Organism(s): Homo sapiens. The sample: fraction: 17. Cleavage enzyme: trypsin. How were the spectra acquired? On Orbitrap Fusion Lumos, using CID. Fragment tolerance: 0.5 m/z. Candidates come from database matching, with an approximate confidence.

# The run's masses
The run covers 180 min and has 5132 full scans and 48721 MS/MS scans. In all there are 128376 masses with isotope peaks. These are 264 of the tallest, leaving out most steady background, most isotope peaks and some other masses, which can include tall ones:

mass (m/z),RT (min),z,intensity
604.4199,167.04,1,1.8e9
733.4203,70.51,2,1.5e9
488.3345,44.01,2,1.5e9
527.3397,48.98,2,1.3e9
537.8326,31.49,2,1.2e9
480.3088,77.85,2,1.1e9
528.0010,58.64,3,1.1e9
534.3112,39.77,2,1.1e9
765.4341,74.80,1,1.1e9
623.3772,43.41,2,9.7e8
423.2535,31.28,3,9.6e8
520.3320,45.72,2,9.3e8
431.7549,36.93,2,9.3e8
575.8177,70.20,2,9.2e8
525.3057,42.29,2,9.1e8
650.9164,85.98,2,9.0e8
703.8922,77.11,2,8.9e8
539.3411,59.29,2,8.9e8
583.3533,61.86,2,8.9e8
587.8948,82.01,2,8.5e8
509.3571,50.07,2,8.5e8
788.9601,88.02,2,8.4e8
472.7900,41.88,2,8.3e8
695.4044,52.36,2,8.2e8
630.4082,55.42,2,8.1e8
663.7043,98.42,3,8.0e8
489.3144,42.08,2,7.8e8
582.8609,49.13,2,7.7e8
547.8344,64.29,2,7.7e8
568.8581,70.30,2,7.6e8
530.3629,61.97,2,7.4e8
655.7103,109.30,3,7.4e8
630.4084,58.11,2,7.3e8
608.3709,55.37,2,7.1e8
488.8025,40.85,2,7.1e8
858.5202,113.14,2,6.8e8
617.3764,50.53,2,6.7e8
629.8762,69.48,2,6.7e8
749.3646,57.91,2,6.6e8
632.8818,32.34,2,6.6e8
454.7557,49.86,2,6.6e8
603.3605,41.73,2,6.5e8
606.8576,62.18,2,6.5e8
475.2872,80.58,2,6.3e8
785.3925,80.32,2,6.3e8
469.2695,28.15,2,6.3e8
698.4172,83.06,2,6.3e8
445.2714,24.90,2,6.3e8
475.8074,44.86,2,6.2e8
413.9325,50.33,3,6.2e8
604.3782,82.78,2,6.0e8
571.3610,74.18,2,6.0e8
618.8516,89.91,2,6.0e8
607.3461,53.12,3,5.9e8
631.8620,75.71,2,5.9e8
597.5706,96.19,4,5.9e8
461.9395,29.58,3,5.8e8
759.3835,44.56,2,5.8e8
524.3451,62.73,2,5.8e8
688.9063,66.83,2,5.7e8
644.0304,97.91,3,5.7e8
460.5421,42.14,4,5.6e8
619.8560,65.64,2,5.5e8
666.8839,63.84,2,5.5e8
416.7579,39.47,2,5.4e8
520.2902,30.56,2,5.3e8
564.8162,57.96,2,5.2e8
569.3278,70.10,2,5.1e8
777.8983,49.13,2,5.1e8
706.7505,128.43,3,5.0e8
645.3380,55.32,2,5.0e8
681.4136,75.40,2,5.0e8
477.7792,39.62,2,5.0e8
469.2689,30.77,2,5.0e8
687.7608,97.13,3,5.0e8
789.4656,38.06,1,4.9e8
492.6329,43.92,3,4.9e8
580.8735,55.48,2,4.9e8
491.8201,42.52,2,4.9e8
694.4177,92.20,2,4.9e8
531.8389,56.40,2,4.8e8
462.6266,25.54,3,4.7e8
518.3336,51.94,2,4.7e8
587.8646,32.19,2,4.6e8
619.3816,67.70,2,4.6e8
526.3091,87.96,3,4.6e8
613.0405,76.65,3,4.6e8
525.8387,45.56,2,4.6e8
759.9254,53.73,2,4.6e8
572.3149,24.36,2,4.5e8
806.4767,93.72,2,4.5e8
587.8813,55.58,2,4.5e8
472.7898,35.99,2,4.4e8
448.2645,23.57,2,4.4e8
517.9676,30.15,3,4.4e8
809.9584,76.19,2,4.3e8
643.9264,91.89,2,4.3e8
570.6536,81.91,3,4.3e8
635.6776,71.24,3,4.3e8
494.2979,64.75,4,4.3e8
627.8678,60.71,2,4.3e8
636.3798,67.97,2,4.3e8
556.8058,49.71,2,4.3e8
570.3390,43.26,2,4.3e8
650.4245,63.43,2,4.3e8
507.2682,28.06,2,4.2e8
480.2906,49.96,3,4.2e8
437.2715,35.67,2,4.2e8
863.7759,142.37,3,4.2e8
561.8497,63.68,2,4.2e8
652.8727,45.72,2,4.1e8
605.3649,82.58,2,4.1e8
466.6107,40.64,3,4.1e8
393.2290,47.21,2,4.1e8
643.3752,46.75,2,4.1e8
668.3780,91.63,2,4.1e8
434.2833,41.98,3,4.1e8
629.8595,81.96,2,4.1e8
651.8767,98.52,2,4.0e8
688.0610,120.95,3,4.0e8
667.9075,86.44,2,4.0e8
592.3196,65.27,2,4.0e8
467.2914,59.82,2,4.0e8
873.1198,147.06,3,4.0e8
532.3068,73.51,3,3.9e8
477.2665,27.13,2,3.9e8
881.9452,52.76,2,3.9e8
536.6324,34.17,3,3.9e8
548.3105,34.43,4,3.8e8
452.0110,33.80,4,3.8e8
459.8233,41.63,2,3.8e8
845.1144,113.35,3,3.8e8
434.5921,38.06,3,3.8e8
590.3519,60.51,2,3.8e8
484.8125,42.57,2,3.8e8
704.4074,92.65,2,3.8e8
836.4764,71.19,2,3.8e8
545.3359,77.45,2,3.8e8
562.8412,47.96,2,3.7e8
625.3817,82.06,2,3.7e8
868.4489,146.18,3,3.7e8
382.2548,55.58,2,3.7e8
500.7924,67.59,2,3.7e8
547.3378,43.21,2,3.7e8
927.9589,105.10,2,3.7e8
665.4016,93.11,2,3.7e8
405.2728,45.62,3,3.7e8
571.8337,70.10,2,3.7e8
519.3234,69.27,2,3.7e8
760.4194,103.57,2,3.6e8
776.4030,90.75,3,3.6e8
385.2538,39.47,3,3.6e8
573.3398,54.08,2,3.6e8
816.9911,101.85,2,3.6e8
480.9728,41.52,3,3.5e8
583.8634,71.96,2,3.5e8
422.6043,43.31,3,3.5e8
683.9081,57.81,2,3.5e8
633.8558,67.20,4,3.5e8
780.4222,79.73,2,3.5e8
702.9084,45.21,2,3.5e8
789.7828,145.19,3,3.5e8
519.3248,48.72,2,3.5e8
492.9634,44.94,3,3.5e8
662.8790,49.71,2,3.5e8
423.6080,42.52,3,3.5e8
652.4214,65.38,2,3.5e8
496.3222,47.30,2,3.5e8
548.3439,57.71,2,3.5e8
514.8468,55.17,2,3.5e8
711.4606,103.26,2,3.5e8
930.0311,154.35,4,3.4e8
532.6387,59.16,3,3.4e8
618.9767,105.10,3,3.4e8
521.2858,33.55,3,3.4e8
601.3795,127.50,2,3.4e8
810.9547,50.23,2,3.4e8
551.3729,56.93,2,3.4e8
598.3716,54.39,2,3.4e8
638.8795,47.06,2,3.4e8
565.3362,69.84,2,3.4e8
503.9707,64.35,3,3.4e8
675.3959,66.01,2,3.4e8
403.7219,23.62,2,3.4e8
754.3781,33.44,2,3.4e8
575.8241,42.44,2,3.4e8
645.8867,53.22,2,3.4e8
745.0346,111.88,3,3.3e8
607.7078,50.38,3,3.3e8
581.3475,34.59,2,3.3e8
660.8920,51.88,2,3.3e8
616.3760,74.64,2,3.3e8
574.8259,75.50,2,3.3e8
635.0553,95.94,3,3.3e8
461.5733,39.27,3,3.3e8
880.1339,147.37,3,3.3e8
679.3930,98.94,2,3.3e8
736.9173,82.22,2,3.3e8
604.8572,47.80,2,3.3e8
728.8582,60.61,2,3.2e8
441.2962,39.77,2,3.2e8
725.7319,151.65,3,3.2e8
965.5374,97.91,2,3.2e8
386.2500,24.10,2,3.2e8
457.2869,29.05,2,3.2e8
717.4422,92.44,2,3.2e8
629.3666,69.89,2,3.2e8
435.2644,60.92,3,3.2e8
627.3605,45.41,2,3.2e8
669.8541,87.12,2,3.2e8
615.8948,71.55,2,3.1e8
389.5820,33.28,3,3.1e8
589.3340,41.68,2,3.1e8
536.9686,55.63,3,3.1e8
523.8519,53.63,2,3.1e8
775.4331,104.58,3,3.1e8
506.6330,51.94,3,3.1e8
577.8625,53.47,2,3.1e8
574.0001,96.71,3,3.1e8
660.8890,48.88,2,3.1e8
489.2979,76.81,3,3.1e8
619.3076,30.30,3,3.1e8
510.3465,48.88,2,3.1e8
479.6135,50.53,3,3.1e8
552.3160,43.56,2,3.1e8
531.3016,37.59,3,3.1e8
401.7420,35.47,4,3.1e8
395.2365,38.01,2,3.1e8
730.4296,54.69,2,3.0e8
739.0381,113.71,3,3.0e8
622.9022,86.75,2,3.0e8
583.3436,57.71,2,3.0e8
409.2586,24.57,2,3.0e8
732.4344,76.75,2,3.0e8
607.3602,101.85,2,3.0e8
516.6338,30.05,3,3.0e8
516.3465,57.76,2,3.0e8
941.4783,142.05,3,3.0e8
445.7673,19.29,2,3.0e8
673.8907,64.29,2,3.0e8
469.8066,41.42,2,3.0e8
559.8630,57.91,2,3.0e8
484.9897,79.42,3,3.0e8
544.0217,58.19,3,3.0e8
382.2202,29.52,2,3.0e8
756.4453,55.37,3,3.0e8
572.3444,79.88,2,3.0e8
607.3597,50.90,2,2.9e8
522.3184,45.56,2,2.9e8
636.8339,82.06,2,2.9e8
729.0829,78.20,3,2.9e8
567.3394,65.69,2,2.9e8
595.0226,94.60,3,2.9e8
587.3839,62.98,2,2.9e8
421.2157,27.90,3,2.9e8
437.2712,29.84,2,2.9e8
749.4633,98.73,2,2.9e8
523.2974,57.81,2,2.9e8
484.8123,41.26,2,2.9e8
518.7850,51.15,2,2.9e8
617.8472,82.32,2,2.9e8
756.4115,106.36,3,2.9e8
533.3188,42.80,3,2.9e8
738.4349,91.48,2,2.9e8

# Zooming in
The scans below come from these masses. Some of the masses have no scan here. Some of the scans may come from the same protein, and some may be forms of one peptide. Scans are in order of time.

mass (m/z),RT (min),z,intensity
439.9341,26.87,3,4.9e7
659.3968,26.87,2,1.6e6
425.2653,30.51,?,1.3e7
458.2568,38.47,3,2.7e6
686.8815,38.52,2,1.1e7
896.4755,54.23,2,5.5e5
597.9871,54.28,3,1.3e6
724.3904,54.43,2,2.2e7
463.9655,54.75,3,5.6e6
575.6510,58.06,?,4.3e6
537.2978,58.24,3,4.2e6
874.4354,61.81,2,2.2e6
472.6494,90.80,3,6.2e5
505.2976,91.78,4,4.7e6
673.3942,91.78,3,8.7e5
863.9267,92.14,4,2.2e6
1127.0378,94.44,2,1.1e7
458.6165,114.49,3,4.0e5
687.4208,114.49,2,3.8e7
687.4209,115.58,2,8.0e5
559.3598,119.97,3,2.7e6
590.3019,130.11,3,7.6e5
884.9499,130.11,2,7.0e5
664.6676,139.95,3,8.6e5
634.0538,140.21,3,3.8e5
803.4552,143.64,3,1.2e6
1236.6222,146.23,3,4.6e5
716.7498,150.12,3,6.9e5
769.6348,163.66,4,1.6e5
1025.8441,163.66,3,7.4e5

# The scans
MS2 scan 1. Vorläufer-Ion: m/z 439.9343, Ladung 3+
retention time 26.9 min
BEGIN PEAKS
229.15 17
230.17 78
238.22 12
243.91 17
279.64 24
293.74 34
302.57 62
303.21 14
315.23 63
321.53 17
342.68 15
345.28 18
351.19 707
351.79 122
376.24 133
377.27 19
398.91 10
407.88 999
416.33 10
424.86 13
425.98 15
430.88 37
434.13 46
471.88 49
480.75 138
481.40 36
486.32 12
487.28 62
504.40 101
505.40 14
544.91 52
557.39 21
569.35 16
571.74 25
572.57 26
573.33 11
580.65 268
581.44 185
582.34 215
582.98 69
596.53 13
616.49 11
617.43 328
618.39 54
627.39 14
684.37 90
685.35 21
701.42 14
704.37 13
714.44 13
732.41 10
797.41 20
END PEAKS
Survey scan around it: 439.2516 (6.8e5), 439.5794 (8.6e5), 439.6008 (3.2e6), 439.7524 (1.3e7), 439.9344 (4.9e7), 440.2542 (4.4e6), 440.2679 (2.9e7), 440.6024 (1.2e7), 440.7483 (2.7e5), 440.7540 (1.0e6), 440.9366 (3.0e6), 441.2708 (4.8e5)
Proposed peptides:
1) (tmt)-AREDLQK(tmt) | 0.99
Fragment annotation:
b5++: 407.88
b4++: 351.19
y3: 617.43
y1: 376.24
y2: 504.40
b4-NH3: 684.37
y2-NH3: 487.28
y3 isotope: 618.39
b6++: 471.88
p-H2O+++: 434.13
b3++: 293.74
b4-NH3 isotope: 685.35
b5-NH3: 797.41
y1 isotope: 377.27
y2 isotope: 505.40

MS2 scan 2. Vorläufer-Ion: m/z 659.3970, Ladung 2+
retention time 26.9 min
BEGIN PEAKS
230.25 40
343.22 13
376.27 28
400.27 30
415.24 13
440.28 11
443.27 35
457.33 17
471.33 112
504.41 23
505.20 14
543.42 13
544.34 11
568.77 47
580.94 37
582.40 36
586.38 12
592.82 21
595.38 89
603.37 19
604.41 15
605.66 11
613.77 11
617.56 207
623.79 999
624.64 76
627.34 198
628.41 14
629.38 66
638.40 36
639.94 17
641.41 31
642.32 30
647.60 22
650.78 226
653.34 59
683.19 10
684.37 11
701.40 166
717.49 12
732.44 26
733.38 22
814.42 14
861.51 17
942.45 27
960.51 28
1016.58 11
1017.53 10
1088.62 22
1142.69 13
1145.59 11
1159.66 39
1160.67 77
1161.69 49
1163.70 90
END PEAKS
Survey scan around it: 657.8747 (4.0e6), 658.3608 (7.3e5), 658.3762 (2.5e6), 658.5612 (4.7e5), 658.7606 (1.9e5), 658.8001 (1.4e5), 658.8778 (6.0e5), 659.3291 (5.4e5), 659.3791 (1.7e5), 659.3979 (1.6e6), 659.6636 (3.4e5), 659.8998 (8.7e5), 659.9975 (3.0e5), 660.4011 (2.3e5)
The same neutral mass as scan 1, at another charge and at about the same time. The peaks in common include that scan's y1, y2 and y3.
Proposed peptides:
1) (tmt)-AREDLQK(tmt) | 0.99
Fragment annotation:
y3: 617.56
b4: 701.40
y1: 376.27
b6: 942.45
y4: 732.44
y2: 504.41

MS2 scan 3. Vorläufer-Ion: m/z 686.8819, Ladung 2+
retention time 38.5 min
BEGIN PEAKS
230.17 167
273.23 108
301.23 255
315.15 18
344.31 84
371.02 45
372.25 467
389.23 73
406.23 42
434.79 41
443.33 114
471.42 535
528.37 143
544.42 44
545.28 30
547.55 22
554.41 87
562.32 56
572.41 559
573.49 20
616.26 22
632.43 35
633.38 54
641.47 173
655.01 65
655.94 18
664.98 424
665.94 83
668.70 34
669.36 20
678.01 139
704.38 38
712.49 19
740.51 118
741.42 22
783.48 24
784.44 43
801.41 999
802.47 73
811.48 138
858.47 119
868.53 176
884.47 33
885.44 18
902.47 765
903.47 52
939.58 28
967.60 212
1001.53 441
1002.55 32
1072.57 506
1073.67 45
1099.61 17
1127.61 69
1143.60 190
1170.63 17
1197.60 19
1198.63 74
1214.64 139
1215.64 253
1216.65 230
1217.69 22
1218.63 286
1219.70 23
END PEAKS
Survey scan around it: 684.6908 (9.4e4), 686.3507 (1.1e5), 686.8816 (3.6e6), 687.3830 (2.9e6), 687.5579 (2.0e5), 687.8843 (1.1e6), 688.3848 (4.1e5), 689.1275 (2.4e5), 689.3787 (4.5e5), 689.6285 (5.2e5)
Proposed peptides:
1) (tmt)-AAVTPAAGVC(cam)AR | 0.99
Fragment annotation:
y8: 801.41
y9: 902.47
b4: 572.41
b3: 471.42
y11: 1072.57
b2: 372.25
y10: 1001.53
b1: 301.23
b9: 967.60
b8: 868.53
a5: 641.47
p-H2O++: 678.01
b7: 811.48
b6: 740.51
a3: 443.33
a1: 273.23
b4-H2O: 554.41
a2: 344.31
b11: 1198.63
y3-NH3: 389.23
y8 isotope: 802.47
b10: 1127.61
y5: 562.32
y6: 633.38
y9 isotope: 903.47
y11 isotope: 1073.67
a4: 544.42
y8-NH3: 784.44
y3: 406.23
y7: 704.38
y9-H2O: 884.47
y10 isotope: 1002.55
a9: 939.58
y6-NH3: 616.26
b6 isotope: 741.42
b5: 669.36
b4 isotope: 573.49

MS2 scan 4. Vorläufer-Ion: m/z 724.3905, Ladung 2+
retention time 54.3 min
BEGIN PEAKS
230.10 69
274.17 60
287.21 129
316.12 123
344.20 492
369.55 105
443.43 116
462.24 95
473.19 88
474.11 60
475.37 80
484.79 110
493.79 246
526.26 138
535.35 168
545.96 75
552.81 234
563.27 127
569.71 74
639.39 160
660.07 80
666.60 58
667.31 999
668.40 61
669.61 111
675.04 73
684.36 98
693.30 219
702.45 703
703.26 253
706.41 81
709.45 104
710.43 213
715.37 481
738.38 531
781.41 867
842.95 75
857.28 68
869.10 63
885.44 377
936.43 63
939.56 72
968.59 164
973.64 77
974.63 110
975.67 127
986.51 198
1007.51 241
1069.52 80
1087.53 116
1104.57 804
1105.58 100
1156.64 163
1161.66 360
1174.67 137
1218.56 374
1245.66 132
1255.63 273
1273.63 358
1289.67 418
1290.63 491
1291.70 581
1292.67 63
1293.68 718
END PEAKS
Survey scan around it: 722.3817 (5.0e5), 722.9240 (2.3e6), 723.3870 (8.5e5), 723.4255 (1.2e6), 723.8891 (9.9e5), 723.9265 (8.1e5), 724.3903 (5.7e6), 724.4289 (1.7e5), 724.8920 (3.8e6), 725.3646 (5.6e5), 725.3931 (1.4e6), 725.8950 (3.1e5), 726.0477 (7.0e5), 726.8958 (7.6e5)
Proposed peptides:
1) (tmt)-GGPPEAFTTSVR | 0.99
Fragment annotation:
b5: 667.31
y7: 781.41
y10: 1104.57
b6: 738.38
b2: 344.20
p-H2O++: 715.37
b7: 885.44
y11: 1161.66
b11: 1273.63
b11-H2O: 1255.63
y9: 1007.51
y10++: 552.81
y6-NH3: 693.30
y6: 710.43
b8: 986.51
b8-H2O: 968.59
b10-H2O: 1156.64
a5: 639.39
b10: 1174.67
a11: 1245.66
b1: 287.21
y5: 563.27
a2: 316.12
b9: 1087.53
y10 isotope: 1105.58
y4: 462.24
b9-H2O: 1069.52
b5 isotope: 668.40
y2: 274.17

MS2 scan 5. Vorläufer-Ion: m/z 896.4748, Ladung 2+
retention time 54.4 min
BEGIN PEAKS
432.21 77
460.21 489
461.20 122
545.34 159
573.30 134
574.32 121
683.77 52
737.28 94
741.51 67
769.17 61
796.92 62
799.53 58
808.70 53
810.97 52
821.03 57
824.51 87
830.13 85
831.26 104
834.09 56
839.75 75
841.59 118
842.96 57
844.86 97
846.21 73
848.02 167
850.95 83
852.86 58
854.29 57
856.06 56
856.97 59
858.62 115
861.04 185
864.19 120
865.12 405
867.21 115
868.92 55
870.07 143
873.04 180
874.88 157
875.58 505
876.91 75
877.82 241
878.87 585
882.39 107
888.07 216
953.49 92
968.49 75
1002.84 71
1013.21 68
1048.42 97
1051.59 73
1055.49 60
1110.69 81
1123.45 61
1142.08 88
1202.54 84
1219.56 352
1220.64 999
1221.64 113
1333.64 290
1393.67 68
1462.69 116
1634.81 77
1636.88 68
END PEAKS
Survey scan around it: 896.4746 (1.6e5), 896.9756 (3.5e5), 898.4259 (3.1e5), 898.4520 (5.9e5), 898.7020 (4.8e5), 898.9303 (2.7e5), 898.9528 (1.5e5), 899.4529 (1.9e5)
Proposed peptides:
1) (tmt)-TEIPAVQSSSYPQR | 0.90
Fragment annotation:
b2: 460.21
y11: 1219.56
a3 or y4-H2O: 545.34
b3: 573.30
b2 isotope: 461.20
y6: 737.28
y7: 824.51
y11-NH3: 1202.54
a2: 432.21
b7: 968.49
y9: 1051.59
b5: 741.51
b8: 1055.49

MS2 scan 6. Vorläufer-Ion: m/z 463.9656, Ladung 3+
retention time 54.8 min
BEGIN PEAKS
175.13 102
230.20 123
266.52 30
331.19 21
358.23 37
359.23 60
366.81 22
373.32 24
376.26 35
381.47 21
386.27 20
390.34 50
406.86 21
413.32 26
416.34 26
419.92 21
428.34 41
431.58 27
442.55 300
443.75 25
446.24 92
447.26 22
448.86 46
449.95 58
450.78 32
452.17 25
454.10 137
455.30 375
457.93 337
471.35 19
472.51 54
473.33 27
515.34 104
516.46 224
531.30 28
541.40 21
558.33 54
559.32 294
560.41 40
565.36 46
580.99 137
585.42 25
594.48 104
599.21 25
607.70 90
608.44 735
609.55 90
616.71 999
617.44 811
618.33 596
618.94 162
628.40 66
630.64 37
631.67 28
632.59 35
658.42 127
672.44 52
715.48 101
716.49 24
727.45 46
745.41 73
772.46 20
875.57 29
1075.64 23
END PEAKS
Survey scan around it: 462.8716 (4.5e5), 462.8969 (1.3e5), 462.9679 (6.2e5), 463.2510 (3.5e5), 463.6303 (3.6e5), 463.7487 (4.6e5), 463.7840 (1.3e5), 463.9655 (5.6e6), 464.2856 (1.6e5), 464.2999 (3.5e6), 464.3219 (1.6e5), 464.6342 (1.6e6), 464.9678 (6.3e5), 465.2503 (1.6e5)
Proposed peptides:
1) (tmt)-ESIVSLK(tmt)R | 0.99
Fragment annotation:
b7++: 608.44
p-H2O+++: 457.93
b3: 559.32
y7++: 516.46
b4: 658.42
y2-NH3: 515.34
y1: 175.13
y4-NH3: 715.48
b2: 446.24
b5: 745.41
y3-NH3: 628.40
b1: 359.23
b5-H2O: 727.45
b2-H2O: 428.34
b3 isotope: 560.41
a3: 531.30
y5++: 416.34
y4-NH3 isotope: 716.49
b5++: 373.32
b2 isotope: 447.26
y4++: 366.81
a1: 331.19
b3-H2O: 541.40

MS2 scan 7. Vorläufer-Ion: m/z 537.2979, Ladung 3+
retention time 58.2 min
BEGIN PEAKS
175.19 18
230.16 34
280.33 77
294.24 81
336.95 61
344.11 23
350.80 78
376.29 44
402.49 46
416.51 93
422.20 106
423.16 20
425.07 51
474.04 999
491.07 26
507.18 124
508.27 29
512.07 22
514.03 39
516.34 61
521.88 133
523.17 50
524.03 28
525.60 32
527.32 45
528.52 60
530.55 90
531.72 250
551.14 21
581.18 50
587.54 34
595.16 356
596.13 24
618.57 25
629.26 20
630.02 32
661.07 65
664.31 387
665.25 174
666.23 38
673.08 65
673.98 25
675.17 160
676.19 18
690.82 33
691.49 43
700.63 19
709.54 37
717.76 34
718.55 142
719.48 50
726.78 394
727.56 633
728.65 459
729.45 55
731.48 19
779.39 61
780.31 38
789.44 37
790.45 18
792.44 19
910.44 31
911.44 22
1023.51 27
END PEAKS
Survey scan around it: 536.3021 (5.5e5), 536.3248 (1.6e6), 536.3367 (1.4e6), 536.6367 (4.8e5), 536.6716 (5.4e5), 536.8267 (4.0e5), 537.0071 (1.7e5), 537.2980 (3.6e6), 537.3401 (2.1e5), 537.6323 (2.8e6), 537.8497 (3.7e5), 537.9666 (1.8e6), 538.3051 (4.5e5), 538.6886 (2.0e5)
Proposed peptides:
1) (tmt)-K(tmt)LMDLEC(cam)SR | 0.99
Fragment annotation:
b4++: 474.04
y5: 664.31
b6++: 595.16
p-H2O+++: 531.72
y5 isotope: 665.25
b7++: 675.17
b8++: 718.55
y3: 422.20
b3++: 416.51
b5++: 530.55
b1++: 294.24
y6: 779.39
y6 isotope: 780.31
b1: 587.54
y7: 910.44
y8: 1023.51
y7 isotope: 911.44
y4: 551.14
y3 isotope: 423.16
b2: 700.63
y1: 175.19

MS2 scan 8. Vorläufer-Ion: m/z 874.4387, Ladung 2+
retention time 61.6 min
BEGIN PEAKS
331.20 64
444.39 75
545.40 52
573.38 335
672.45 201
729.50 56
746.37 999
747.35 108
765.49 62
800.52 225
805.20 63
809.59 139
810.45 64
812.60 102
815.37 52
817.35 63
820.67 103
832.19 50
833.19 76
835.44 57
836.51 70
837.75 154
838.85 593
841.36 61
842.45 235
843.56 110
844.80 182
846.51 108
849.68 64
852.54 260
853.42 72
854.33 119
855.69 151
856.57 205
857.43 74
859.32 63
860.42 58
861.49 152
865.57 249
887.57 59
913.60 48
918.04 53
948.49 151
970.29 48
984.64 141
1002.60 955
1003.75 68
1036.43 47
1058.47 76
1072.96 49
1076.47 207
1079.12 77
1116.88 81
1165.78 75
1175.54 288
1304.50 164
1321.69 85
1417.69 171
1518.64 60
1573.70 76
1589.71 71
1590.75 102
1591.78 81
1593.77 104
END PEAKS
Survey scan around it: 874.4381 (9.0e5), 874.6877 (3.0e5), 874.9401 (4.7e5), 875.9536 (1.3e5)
Proposed peptides:
1) (tmt)-TLEVQSDYSSYAR | 0.99
Fragment annotation:
y6: 746.37
b7: 1002.60
b3: 573.38
y10: 1175.54
p-H2O++: 865.57
b5: 800.52
y9: 1076.47
b4: 672.45
y12: 1417.69
y11: 1304.50
y7: 861.49
y8: 948.49
b7-H2O: 984.64
y6 isotope: 747.35
b10-H2O: 1321.69
b12: 1573.70
y9-H2O: 1058.47
b2: 444.39
b8: 1165.78
b7 isotope: 1003.75
b1: 331.20
b6: 887.57
y6-NH3: 729.50
a3: 545.40

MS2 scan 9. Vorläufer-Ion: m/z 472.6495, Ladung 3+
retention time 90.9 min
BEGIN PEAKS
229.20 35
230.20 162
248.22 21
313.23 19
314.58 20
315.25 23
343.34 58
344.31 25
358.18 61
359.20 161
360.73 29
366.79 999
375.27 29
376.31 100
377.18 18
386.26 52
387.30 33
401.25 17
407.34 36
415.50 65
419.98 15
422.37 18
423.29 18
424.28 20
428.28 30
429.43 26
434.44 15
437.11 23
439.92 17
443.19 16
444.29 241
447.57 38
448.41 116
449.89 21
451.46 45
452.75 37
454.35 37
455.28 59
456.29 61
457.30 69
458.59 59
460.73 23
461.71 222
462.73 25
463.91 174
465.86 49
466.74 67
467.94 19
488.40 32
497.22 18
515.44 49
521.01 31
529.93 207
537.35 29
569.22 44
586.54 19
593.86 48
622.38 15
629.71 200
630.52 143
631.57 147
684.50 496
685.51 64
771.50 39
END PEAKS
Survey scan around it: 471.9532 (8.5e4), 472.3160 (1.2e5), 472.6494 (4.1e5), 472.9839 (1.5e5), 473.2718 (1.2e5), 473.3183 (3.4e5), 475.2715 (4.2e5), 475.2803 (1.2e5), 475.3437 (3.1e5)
Proposed peptides:
1) (tmt)-LLLDSLRK(tmt) | 0.95
Fragment annotation:
y4++: 366.79
b4: 684.50
y1-NH3: 359.20
y1: 376.31
b4 isotope: 685.51
b2: 456.29
b1: 343.34
b5: 771.50
y1 isotope: 377.18

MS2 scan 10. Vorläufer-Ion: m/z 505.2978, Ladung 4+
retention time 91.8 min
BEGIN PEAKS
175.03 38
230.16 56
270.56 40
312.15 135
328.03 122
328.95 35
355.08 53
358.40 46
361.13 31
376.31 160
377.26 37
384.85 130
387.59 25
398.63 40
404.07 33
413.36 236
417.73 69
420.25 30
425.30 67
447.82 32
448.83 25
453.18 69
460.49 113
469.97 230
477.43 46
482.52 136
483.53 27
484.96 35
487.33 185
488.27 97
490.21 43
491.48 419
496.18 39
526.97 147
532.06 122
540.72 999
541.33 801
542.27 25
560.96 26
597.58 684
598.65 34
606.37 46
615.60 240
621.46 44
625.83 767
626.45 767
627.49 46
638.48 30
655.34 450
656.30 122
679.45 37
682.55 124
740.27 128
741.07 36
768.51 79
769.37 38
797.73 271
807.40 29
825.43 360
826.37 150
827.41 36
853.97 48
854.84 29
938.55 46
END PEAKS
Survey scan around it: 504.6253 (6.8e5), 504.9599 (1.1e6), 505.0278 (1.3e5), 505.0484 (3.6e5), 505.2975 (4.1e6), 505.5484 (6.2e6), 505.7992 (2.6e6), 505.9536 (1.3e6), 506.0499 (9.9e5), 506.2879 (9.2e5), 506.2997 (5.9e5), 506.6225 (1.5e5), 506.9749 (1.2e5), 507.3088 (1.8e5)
Proposed peptides:
1) (tmt)-RPGLLGASVLGLDDIHR | 0.99
Fragment annotation:
b9++: 540.72
b11++: 625.83
b10++: 597.58
y5: 655.34
b8++: 491.48
y7: 825.43
b14++: 797.73
b16+++: 615.60
y7++: 413.36
y8++: 469.97
y7 isotope: 826.37
b8-H2O++: 482.52
y2: 312.15
y6++: 384.85
y14++ or b13++: 740.27
b12++: 682.55
y5 isotope: 656.30
b9-H2O++: 532.06
y3: 425.30
y8: 938.55
y1: 175.03
y7-H2O: 807.40

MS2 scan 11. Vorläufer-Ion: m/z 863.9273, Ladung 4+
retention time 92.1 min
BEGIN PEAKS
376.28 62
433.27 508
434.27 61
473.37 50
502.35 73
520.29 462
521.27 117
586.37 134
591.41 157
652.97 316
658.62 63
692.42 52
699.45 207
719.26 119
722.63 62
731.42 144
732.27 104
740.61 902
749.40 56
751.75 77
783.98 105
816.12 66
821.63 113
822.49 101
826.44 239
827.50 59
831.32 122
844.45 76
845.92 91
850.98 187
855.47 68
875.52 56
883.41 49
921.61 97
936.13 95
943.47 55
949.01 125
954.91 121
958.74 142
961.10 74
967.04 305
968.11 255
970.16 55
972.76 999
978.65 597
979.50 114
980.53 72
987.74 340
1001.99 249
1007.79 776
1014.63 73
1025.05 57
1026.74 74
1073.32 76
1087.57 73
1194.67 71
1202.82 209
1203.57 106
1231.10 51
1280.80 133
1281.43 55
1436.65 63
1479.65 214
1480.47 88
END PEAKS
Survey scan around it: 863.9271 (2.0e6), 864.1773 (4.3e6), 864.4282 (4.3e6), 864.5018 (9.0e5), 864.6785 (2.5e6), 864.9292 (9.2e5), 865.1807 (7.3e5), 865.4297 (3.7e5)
Proposed peptides:
1) (ac)-AGDSEQTLQNHQQPNGGEPFLIGVSGGTASGK(tmt) | 0.99
Fragment annotation:
b13++: 740.61
y2: 433.27
y3: 520.29
y19++: 987.74
b8-H2O: 826.44
b13: 1479.65
b22++: 1202.82
y4: 591.41
b7 or y6-H2O: 731.42
b24++: 1280.80
y3 isotope: 521.27
b15++: 845.92
b13 isotope: 1480.47
b8: 844.45
y1: 376.28
y2 isotope: 434.27
b8-H2O isotope: 827.50
y8-H2O: 875.52
y6: 749.40
y5: 692.42
b23++: 1231.10

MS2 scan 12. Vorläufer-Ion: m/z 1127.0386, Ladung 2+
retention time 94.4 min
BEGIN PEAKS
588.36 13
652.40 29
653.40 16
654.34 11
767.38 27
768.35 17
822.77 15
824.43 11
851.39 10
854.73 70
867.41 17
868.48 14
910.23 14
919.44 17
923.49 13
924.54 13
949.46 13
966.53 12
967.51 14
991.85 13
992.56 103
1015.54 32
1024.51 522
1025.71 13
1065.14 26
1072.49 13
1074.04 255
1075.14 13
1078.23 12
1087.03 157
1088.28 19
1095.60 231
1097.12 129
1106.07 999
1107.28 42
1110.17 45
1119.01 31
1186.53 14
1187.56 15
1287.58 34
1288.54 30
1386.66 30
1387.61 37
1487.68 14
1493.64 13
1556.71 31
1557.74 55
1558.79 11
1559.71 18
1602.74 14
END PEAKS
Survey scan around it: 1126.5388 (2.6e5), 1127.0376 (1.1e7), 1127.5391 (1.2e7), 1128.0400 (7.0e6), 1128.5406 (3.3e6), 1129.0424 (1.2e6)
Proposed peptides: unassigned

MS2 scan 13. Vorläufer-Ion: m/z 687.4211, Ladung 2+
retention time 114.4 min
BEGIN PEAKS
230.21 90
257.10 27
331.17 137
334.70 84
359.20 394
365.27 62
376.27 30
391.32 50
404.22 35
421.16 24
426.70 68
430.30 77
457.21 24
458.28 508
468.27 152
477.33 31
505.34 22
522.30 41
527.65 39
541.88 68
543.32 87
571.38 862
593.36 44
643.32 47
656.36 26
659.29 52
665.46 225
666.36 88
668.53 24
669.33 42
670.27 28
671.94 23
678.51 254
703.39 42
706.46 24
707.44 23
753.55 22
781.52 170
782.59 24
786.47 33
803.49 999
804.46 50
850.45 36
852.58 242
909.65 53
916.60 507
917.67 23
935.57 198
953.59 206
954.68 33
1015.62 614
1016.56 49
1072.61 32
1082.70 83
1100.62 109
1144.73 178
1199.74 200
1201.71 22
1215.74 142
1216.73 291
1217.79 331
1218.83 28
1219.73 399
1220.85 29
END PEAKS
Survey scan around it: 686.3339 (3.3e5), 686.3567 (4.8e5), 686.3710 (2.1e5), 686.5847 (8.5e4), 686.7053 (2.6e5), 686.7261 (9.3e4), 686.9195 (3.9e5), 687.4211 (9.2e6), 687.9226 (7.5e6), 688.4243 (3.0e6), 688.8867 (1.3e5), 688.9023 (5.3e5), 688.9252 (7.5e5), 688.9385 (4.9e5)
Proposed peptides:
1) (tmt)-EVLPLATFVR | 0.99
Fragment annotation:
y7: 803.49
b3: 571.38
y9: 1015.62
b2: 458.28
y8: 916.60
b1: 359.20
p-H2O++: 678.51
b6: 852.58
b7: 953.59
b9: 1199.74
b7-H2O: 935.57
b5: 781.52
a1: 331.17
b8: 1100.62
a3: 543.32
b8-H2O: 1082.70
a2: 430.30
y7 isotope: 804.46
y9 isotope: 1016.56
y5: 593.36
y4: 522.30
y3-NH3: 404.22
y7-NH3: 786.47
b7 isotope: 954.68
y2-NH3: 257.10
b5 isotope: 782.59
y6: 706.46
b4: 668.53
y3: 421.16
y8 isotope: 917.67
y4-NH3: 505.34
a5: 753.55

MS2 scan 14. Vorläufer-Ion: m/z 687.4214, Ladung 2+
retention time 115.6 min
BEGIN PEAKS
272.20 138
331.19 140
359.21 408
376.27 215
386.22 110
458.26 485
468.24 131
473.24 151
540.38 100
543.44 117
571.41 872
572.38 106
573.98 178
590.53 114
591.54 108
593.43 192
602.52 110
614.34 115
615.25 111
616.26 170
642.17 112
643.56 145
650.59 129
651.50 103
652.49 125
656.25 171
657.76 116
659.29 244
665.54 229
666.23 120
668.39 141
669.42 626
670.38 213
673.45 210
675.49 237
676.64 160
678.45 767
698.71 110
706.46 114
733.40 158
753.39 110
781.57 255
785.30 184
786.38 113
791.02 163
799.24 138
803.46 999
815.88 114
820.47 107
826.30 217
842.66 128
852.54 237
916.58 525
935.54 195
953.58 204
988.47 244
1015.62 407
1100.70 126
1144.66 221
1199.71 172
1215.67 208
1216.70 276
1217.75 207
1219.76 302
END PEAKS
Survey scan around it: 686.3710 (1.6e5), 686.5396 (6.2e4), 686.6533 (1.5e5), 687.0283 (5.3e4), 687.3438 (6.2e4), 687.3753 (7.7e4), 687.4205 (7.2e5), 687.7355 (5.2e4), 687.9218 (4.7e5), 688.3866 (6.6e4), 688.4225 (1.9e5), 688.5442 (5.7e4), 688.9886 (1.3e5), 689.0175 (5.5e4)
Same precursor as scan 13. Shared peaks include that scan's b7, b8, b9, y5, y6, y7, y8 and y9.
Proposed peptides:
1) (tmt)-EVLPLATFVR | 0.99
Fragment annotation:
y7: 803.46
b3: 571.41
p-H2O++: 678.45
y8: 916.58
b2: 458.26
b1: 359.21
y9: 1015.62
b5: 781.57
b6: 852.54
b7: 953.58
b7-H2O: 935.54
y5: 593.43
b9: 1199.71
b4: 668.39
a1: 331.19
b8: 1100.70
a3: 543.44
y6: 706.46
b3 isotope: 572.38

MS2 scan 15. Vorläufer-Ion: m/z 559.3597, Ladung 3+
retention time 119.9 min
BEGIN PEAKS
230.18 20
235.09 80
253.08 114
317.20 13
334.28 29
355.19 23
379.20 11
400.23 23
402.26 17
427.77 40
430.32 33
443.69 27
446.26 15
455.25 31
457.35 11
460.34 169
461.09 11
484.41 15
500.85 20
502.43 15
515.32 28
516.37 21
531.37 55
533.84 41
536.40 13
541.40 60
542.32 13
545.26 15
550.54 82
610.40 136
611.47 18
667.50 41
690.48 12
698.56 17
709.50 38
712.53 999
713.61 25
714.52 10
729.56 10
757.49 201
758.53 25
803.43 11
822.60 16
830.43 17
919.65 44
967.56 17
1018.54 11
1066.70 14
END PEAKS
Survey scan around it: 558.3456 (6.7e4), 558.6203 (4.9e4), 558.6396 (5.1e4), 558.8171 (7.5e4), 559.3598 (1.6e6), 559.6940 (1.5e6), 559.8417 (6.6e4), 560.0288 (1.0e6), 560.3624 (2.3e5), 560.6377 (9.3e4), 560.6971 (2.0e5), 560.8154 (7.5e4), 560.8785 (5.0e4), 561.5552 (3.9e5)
Proposed peptides:
1) (tmt)-GLPLFPLVK(tmt)PH | 0.99
Fragment annotation:
b9++: 712.53
b5: 757.49
y6++: 460.34
y3 or b4: 610.40
y2: 253.08
y2-H2O: 235.09
y6: 919.65
b6++: 427.77
y4: 709.50
b5 isotope: 758.53
y4++: 355.19
b2: 400.23

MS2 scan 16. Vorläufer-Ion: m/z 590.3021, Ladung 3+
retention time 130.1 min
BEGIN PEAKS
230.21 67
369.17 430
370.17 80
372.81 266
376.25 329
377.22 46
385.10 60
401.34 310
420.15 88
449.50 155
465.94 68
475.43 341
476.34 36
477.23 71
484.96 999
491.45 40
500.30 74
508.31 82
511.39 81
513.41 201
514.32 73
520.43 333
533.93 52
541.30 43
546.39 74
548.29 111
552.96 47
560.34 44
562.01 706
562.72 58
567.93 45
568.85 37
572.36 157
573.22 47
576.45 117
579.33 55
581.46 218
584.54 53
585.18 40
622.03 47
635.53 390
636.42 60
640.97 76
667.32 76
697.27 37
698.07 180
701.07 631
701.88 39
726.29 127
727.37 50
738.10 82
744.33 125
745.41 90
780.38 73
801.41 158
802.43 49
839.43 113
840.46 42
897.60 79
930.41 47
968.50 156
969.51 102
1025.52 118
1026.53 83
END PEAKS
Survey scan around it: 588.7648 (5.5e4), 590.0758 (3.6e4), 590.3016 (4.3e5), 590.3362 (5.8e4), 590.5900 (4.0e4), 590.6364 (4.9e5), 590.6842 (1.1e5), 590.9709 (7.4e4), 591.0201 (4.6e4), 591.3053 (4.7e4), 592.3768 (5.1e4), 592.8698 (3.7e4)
Proposed peptides:
1) (tmt)-SDFFLEGPFMPPR | 0.99
Fragment annotation:
b6++: 484.96
b8++: 562.01
b10++: 701.07
y3: 369.17
b9++: 635.53
y7++: 401.34
y6++: 372.81
b7++ or y9-H2O++: 513.41
y7: 801.41
b6: 968.50
b4: 726.29
y6: 744.33
b7: 1025.52
b5: 839.43
b6 isotope: 969.51
b7 isotope: 1026.53
y3 isotope: 370.17
y4: 500.30
y8++: 465.94
b3: 579.33
y7 isotope: 802.43
y8: 930.41
b5 isotope: 840.46

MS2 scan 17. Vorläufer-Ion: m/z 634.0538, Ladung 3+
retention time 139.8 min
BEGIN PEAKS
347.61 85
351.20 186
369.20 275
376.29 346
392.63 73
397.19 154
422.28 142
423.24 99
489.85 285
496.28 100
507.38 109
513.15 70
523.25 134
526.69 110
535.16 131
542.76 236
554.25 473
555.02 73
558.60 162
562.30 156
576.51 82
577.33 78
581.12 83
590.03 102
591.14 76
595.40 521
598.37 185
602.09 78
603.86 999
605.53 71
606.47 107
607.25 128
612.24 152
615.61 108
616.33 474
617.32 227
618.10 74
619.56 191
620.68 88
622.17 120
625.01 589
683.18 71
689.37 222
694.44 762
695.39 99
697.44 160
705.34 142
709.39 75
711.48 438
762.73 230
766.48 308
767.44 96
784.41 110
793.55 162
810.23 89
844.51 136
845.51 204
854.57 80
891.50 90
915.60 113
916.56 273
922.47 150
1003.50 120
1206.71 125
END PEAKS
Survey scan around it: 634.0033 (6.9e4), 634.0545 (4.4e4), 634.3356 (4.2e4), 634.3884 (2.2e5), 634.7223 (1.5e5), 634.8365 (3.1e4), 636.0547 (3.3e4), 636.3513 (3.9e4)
Proposed peptides:
1) (tmt)-GVVLLPGIEVPDLPPR | 0.90
Fragment annotation:
b10++: 603.86
y6: 694.44
y11++: 595.40
b9++: 554.25
b5: 711.48
b13++: 766.48
b8++: 489.85
y3: 369.20
y3-H2O: 351.20
b4: 598.37
y7: 793.55
y7++: 397.19
y8: 922.47
b10: 1206.71
y6 isotope: 695.39
b15-H2O++: 854.57

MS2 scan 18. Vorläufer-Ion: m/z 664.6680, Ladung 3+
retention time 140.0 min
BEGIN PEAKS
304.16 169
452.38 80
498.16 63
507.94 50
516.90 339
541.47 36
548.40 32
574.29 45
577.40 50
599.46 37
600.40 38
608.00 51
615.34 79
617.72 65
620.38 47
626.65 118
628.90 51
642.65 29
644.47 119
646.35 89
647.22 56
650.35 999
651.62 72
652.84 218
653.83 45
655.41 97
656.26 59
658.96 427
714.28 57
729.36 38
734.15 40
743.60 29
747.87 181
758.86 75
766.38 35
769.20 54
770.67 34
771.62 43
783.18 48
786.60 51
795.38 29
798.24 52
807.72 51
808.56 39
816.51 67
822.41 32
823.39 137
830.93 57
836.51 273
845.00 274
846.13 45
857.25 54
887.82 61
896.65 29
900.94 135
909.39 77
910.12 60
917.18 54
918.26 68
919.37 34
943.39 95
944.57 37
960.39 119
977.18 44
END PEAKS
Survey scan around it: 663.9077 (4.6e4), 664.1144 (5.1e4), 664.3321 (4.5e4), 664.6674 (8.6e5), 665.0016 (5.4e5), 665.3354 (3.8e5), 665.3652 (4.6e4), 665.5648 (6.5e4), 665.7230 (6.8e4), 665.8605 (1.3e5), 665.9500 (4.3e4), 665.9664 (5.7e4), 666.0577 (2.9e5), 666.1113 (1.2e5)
Proposed peptides: no reliable match

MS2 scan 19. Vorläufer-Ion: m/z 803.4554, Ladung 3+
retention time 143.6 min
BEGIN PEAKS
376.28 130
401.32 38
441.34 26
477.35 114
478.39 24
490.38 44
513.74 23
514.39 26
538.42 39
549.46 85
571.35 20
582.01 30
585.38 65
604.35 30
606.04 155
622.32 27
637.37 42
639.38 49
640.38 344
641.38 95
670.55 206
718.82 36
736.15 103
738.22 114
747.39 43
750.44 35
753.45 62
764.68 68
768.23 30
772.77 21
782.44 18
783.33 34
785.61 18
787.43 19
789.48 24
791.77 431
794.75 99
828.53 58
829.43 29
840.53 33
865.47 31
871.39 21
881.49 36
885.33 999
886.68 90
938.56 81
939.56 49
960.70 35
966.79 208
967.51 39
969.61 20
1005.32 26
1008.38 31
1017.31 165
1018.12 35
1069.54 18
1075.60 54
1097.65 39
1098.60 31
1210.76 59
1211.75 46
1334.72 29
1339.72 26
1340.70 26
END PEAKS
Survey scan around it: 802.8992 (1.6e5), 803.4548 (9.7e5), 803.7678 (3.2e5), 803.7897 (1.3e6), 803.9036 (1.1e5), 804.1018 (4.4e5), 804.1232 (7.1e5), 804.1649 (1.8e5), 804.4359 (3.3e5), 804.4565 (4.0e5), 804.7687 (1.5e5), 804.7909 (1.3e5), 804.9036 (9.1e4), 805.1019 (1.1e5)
Proposed peptides:
1) (tmt)-LEVVGLEGAIEMGQIYTK(tmt) | 0.99
Fragment annotation:
b15++: 885.33
y3: 640.38
b16++: 966.79
b11++ or b4: 670.55
b17++: 1017.31
b10++: 606.04
y1: 376.28
y2: 477.35
b12++: 736.15
y3 isotope: 641.38
b9++: 549.46
y6: 938.56
y4: 753.45
b10: 1210.76
b14++: 828.53
y6 isotope: 939.56
b10 isotope: 1211.75
b9: 1097.65
y5: 881.49
b6: 840.53
b9 isotope: 1098.60
b11: 1339.72
y5++: 441.34
b11 isotope: 1340.70
y2 isotope: 478.39
b7: 969.61
b3: 571.35
y7: 1069.54

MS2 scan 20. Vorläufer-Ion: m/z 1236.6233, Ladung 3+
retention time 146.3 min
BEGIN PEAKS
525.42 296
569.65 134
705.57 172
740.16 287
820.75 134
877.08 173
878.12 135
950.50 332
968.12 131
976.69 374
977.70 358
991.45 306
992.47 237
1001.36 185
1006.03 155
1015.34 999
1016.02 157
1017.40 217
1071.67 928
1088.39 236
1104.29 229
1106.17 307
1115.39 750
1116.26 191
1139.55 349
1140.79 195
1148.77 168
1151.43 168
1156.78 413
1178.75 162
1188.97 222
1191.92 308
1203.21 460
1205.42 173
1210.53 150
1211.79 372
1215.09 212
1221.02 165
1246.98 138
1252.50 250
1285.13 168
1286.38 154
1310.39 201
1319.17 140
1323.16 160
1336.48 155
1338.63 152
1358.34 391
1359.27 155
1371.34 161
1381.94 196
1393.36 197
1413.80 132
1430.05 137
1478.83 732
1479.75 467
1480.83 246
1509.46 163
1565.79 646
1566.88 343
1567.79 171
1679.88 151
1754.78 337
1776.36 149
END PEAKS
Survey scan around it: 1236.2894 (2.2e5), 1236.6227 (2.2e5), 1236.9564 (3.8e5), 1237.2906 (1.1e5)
Proposed peptides:
1) (tmt)-EFAYGGHPYPFSGIFEISPGNASELGETFK(tmt) via the M+1 peak | 0.75
2) (tmt)-EFAYGGHPYPFSGIFEISPGN(deam)ASELGETFK(tmt) | 0.10
The 1 Da shift has two readings: isotope or deamidation.
Fragment annotation for the first candidate:
b16++: 1015.34
b17++: 1071.67
b18++: 1115.39
y12: 1478.83
y13: 1565.79
y12 isotope: 1479.75
y8: 1139.55
y13 isotope: 1566.88
b15++: 950.50
b20++: 1191.92
b18-H2O++ or y19++: 1106.17
b7: 991.45
b4 or y12++: 740.16
b7 isotope: 992.47
b8: 1088.39
y22++: 1310.39
b14++: 877.08
b16-H2O++: 1006.03
y9: 1210.53
b23-H2O++: 1319.17

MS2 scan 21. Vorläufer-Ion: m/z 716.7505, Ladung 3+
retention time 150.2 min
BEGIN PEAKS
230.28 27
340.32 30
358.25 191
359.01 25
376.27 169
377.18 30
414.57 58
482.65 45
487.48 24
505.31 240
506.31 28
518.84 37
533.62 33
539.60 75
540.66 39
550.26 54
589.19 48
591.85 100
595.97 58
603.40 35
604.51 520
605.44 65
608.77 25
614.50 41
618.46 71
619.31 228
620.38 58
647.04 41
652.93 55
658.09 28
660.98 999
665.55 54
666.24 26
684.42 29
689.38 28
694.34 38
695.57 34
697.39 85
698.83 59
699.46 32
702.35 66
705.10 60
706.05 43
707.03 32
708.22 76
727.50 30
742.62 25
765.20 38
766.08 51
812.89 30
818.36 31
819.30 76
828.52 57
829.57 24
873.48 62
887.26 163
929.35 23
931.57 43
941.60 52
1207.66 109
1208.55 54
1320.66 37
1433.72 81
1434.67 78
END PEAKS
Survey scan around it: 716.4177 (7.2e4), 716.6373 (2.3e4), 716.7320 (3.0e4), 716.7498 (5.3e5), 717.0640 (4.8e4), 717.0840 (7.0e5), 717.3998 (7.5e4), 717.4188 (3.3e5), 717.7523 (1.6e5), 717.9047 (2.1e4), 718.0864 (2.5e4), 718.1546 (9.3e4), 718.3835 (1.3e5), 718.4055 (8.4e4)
Proposed peptides:
1) (tmt)-EFIPTNFEILPLEK(tmt) | 0.99
Fragment annotation:
b9++: 660.98
b8++: 604.51
y2: 505.31
b3: 619.31
y1-H2O or y4++: 358.25
y1: 376.27
b13++: 887.26
b8: 1207.66
y4-H2O: 697.39
b10: 1433.72
b10 isotope: 1434.67
y3: 618.46
b3 isotope: 620.38
y5: 828.52
b8 isotope: 1208.55
y6: 941.60
b6: 931.57
b9: 1320.66
y1 isotope: 377.18
y5 isotope: 829.57

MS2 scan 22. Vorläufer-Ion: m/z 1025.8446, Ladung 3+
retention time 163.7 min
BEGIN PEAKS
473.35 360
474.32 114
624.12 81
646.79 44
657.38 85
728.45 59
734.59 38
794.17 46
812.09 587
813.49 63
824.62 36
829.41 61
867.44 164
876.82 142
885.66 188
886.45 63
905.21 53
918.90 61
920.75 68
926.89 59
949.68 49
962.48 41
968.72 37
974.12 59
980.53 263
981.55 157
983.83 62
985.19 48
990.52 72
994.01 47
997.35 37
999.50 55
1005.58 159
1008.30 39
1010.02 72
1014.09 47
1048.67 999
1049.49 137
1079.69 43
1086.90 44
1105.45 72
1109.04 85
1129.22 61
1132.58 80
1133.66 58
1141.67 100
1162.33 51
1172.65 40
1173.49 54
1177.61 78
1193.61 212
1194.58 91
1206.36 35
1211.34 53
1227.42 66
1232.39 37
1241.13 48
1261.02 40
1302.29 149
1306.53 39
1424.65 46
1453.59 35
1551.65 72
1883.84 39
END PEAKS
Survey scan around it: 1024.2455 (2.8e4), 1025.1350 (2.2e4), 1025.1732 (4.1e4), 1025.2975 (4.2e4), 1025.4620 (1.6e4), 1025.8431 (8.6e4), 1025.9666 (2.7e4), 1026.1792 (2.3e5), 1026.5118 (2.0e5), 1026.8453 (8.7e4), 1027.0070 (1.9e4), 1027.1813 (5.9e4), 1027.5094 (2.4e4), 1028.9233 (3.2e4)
Proposed peptides:
1) (tmt)-QEGIATSDNFMQAFLNVLDQC(triox)PK(tmt) | 0.90
Fragment annotation:
b17++: 1048.67
b13++: 812.09
y2: 473.35
y6: 980.53
y8: 1193.61
b14++: 885.66
y5: 867.44
y6 isotope: 981.55
b21++: 1302.29
b14-H2O++ or b14-NH3++: 876.82
y2 isotope: 474.32
y8 isotope: 1194.58
b4: 657.38
b12: 1551.65
b6: 829.41
b5: 728.45
y15-H2O++: 1014.09
y7: 1079.69
y6-H2O: 962.48

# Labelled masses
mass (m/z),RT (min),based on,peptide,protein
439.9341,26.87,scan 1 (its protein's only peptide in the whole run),(tmt)-AREDLQK(tmt),PRMT3 (rests on one peptide)
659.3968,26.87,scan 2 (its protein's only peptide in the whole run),(tmt)-AREDLQK(tmt),PRMT3 (rests on one peptide)
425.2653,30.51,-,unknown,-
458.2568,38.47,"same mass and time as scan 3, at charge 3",(tmt)-AAVTPAAGVC(cam)AR,TERT
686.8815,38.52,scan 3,(tmt)-AAVTPAAGVC(cam)AR,TERT
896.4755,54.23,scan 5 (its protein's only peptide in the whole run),(tmt)-TEIPAVQSSSYPQR,ALMS1 (rests on one peptide)
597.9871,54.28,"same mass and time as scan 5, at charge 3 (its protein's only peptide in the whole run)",(tmt)-TEIPAVQSSSYPQR,ALMS1 (rests on one peptide)
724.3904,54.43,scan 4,(tmt)-GGPPEAFTTSVR,TERT
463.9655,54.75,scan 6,(tmt)-ESIVSLK(tmt)R,EXOC3
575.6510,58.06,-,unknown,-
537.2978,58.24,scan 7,(tmt)-K(tmt)LMDLEC(cam)SR,EXOC3
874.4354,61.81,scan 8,(tmt)-TLEVQSDYSSYAR,TERT
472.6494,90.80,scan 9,(tmt)-LLLDSLRK(tmt),MGAT2
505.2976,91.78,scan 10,(tmt)-RPGLLGASVLGLDDIHR,TERT
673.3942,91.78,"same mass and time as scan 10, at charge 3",(tmt)-RPGLLGASVLGLDDIHR,TERT
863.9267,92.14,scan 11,(ac)-AGDSEQTLQNHQQPNGGEPFLIGVSGGTASGK(tmt),UCK2
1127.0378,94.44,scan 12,unknown,-
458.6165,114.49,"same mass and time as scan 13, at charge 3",(tmt)-EVLPLATFVR,TERT
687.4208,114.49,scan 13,(tmt)-EVLPLATFVR,TERT
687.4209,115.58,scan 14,(tmt)-EVLPLATFVR,TERT
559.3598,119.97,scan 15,(tmt)-GLPLFPLVK(tmt)PH,IDE
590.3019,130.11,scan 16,(tmt)-SDFFLEGPFMPPR,EIF4G2
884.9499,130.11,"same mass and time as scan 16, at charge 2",(tmt)-SDFFLEGPFMPPR,EIF4G2
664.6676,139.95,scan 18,unknown,-
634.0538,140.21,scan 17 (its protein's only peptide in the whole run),(tmt)-GVVLLPGIEVPDLPPR,MMACHC (rests on one peptide)
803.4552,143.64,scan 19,(tmt)-LEVVGLEGAIEMGQIYTK(tmt),DGKA
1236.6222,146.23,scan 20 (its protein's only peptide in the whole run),(tmt)-EFAYGGHPYPFSGIFEISPGNASELGETFK(tmt) via the M+1 peak (uncertain),DESI2 (rests on one peptide)
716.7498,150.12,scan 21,(tmt)-EFIPTNFEILPLEK(tmt),IDE
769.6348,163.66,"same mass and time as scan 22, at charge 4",(tmt)-QEGIATSDNFMQAFLNVLDQC(triox)PK(tmt),EIF4G2
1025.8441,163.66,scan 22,(tmt)-QEGIATSDNFMQAFLNVLDQC(triox)PK(tmt),EIF4G2

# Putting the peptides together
- Scans 3, 4, 8, 10, 13 and 14: 5 peptides of Telomerase reverse transcriptase (TERT, O14746). These scans cover residues 20-29, 109-120, 417-428, 672-688 and 939-951 of its 1132 residues.
- Scans 6 and 7: 2 peptides of Exocyst complex component 3 (EXOC3, O60645). These scans cover residues 144-152 and 502-509 of its 745 residues.
- Scans 15 and 21: 2 peptides of Insulin-degrading enzyme (IDE, P14735). These scans cover residues 529-542 and 1001-1011 of its 1019 residues.
- Scans 16 and 22: 2 peptides of Eukaryotic translation initiation factor 4 gamma 2 (EIF4G2, P78344). These scans cover residues 348-360 and 609-631 of its 907 residues.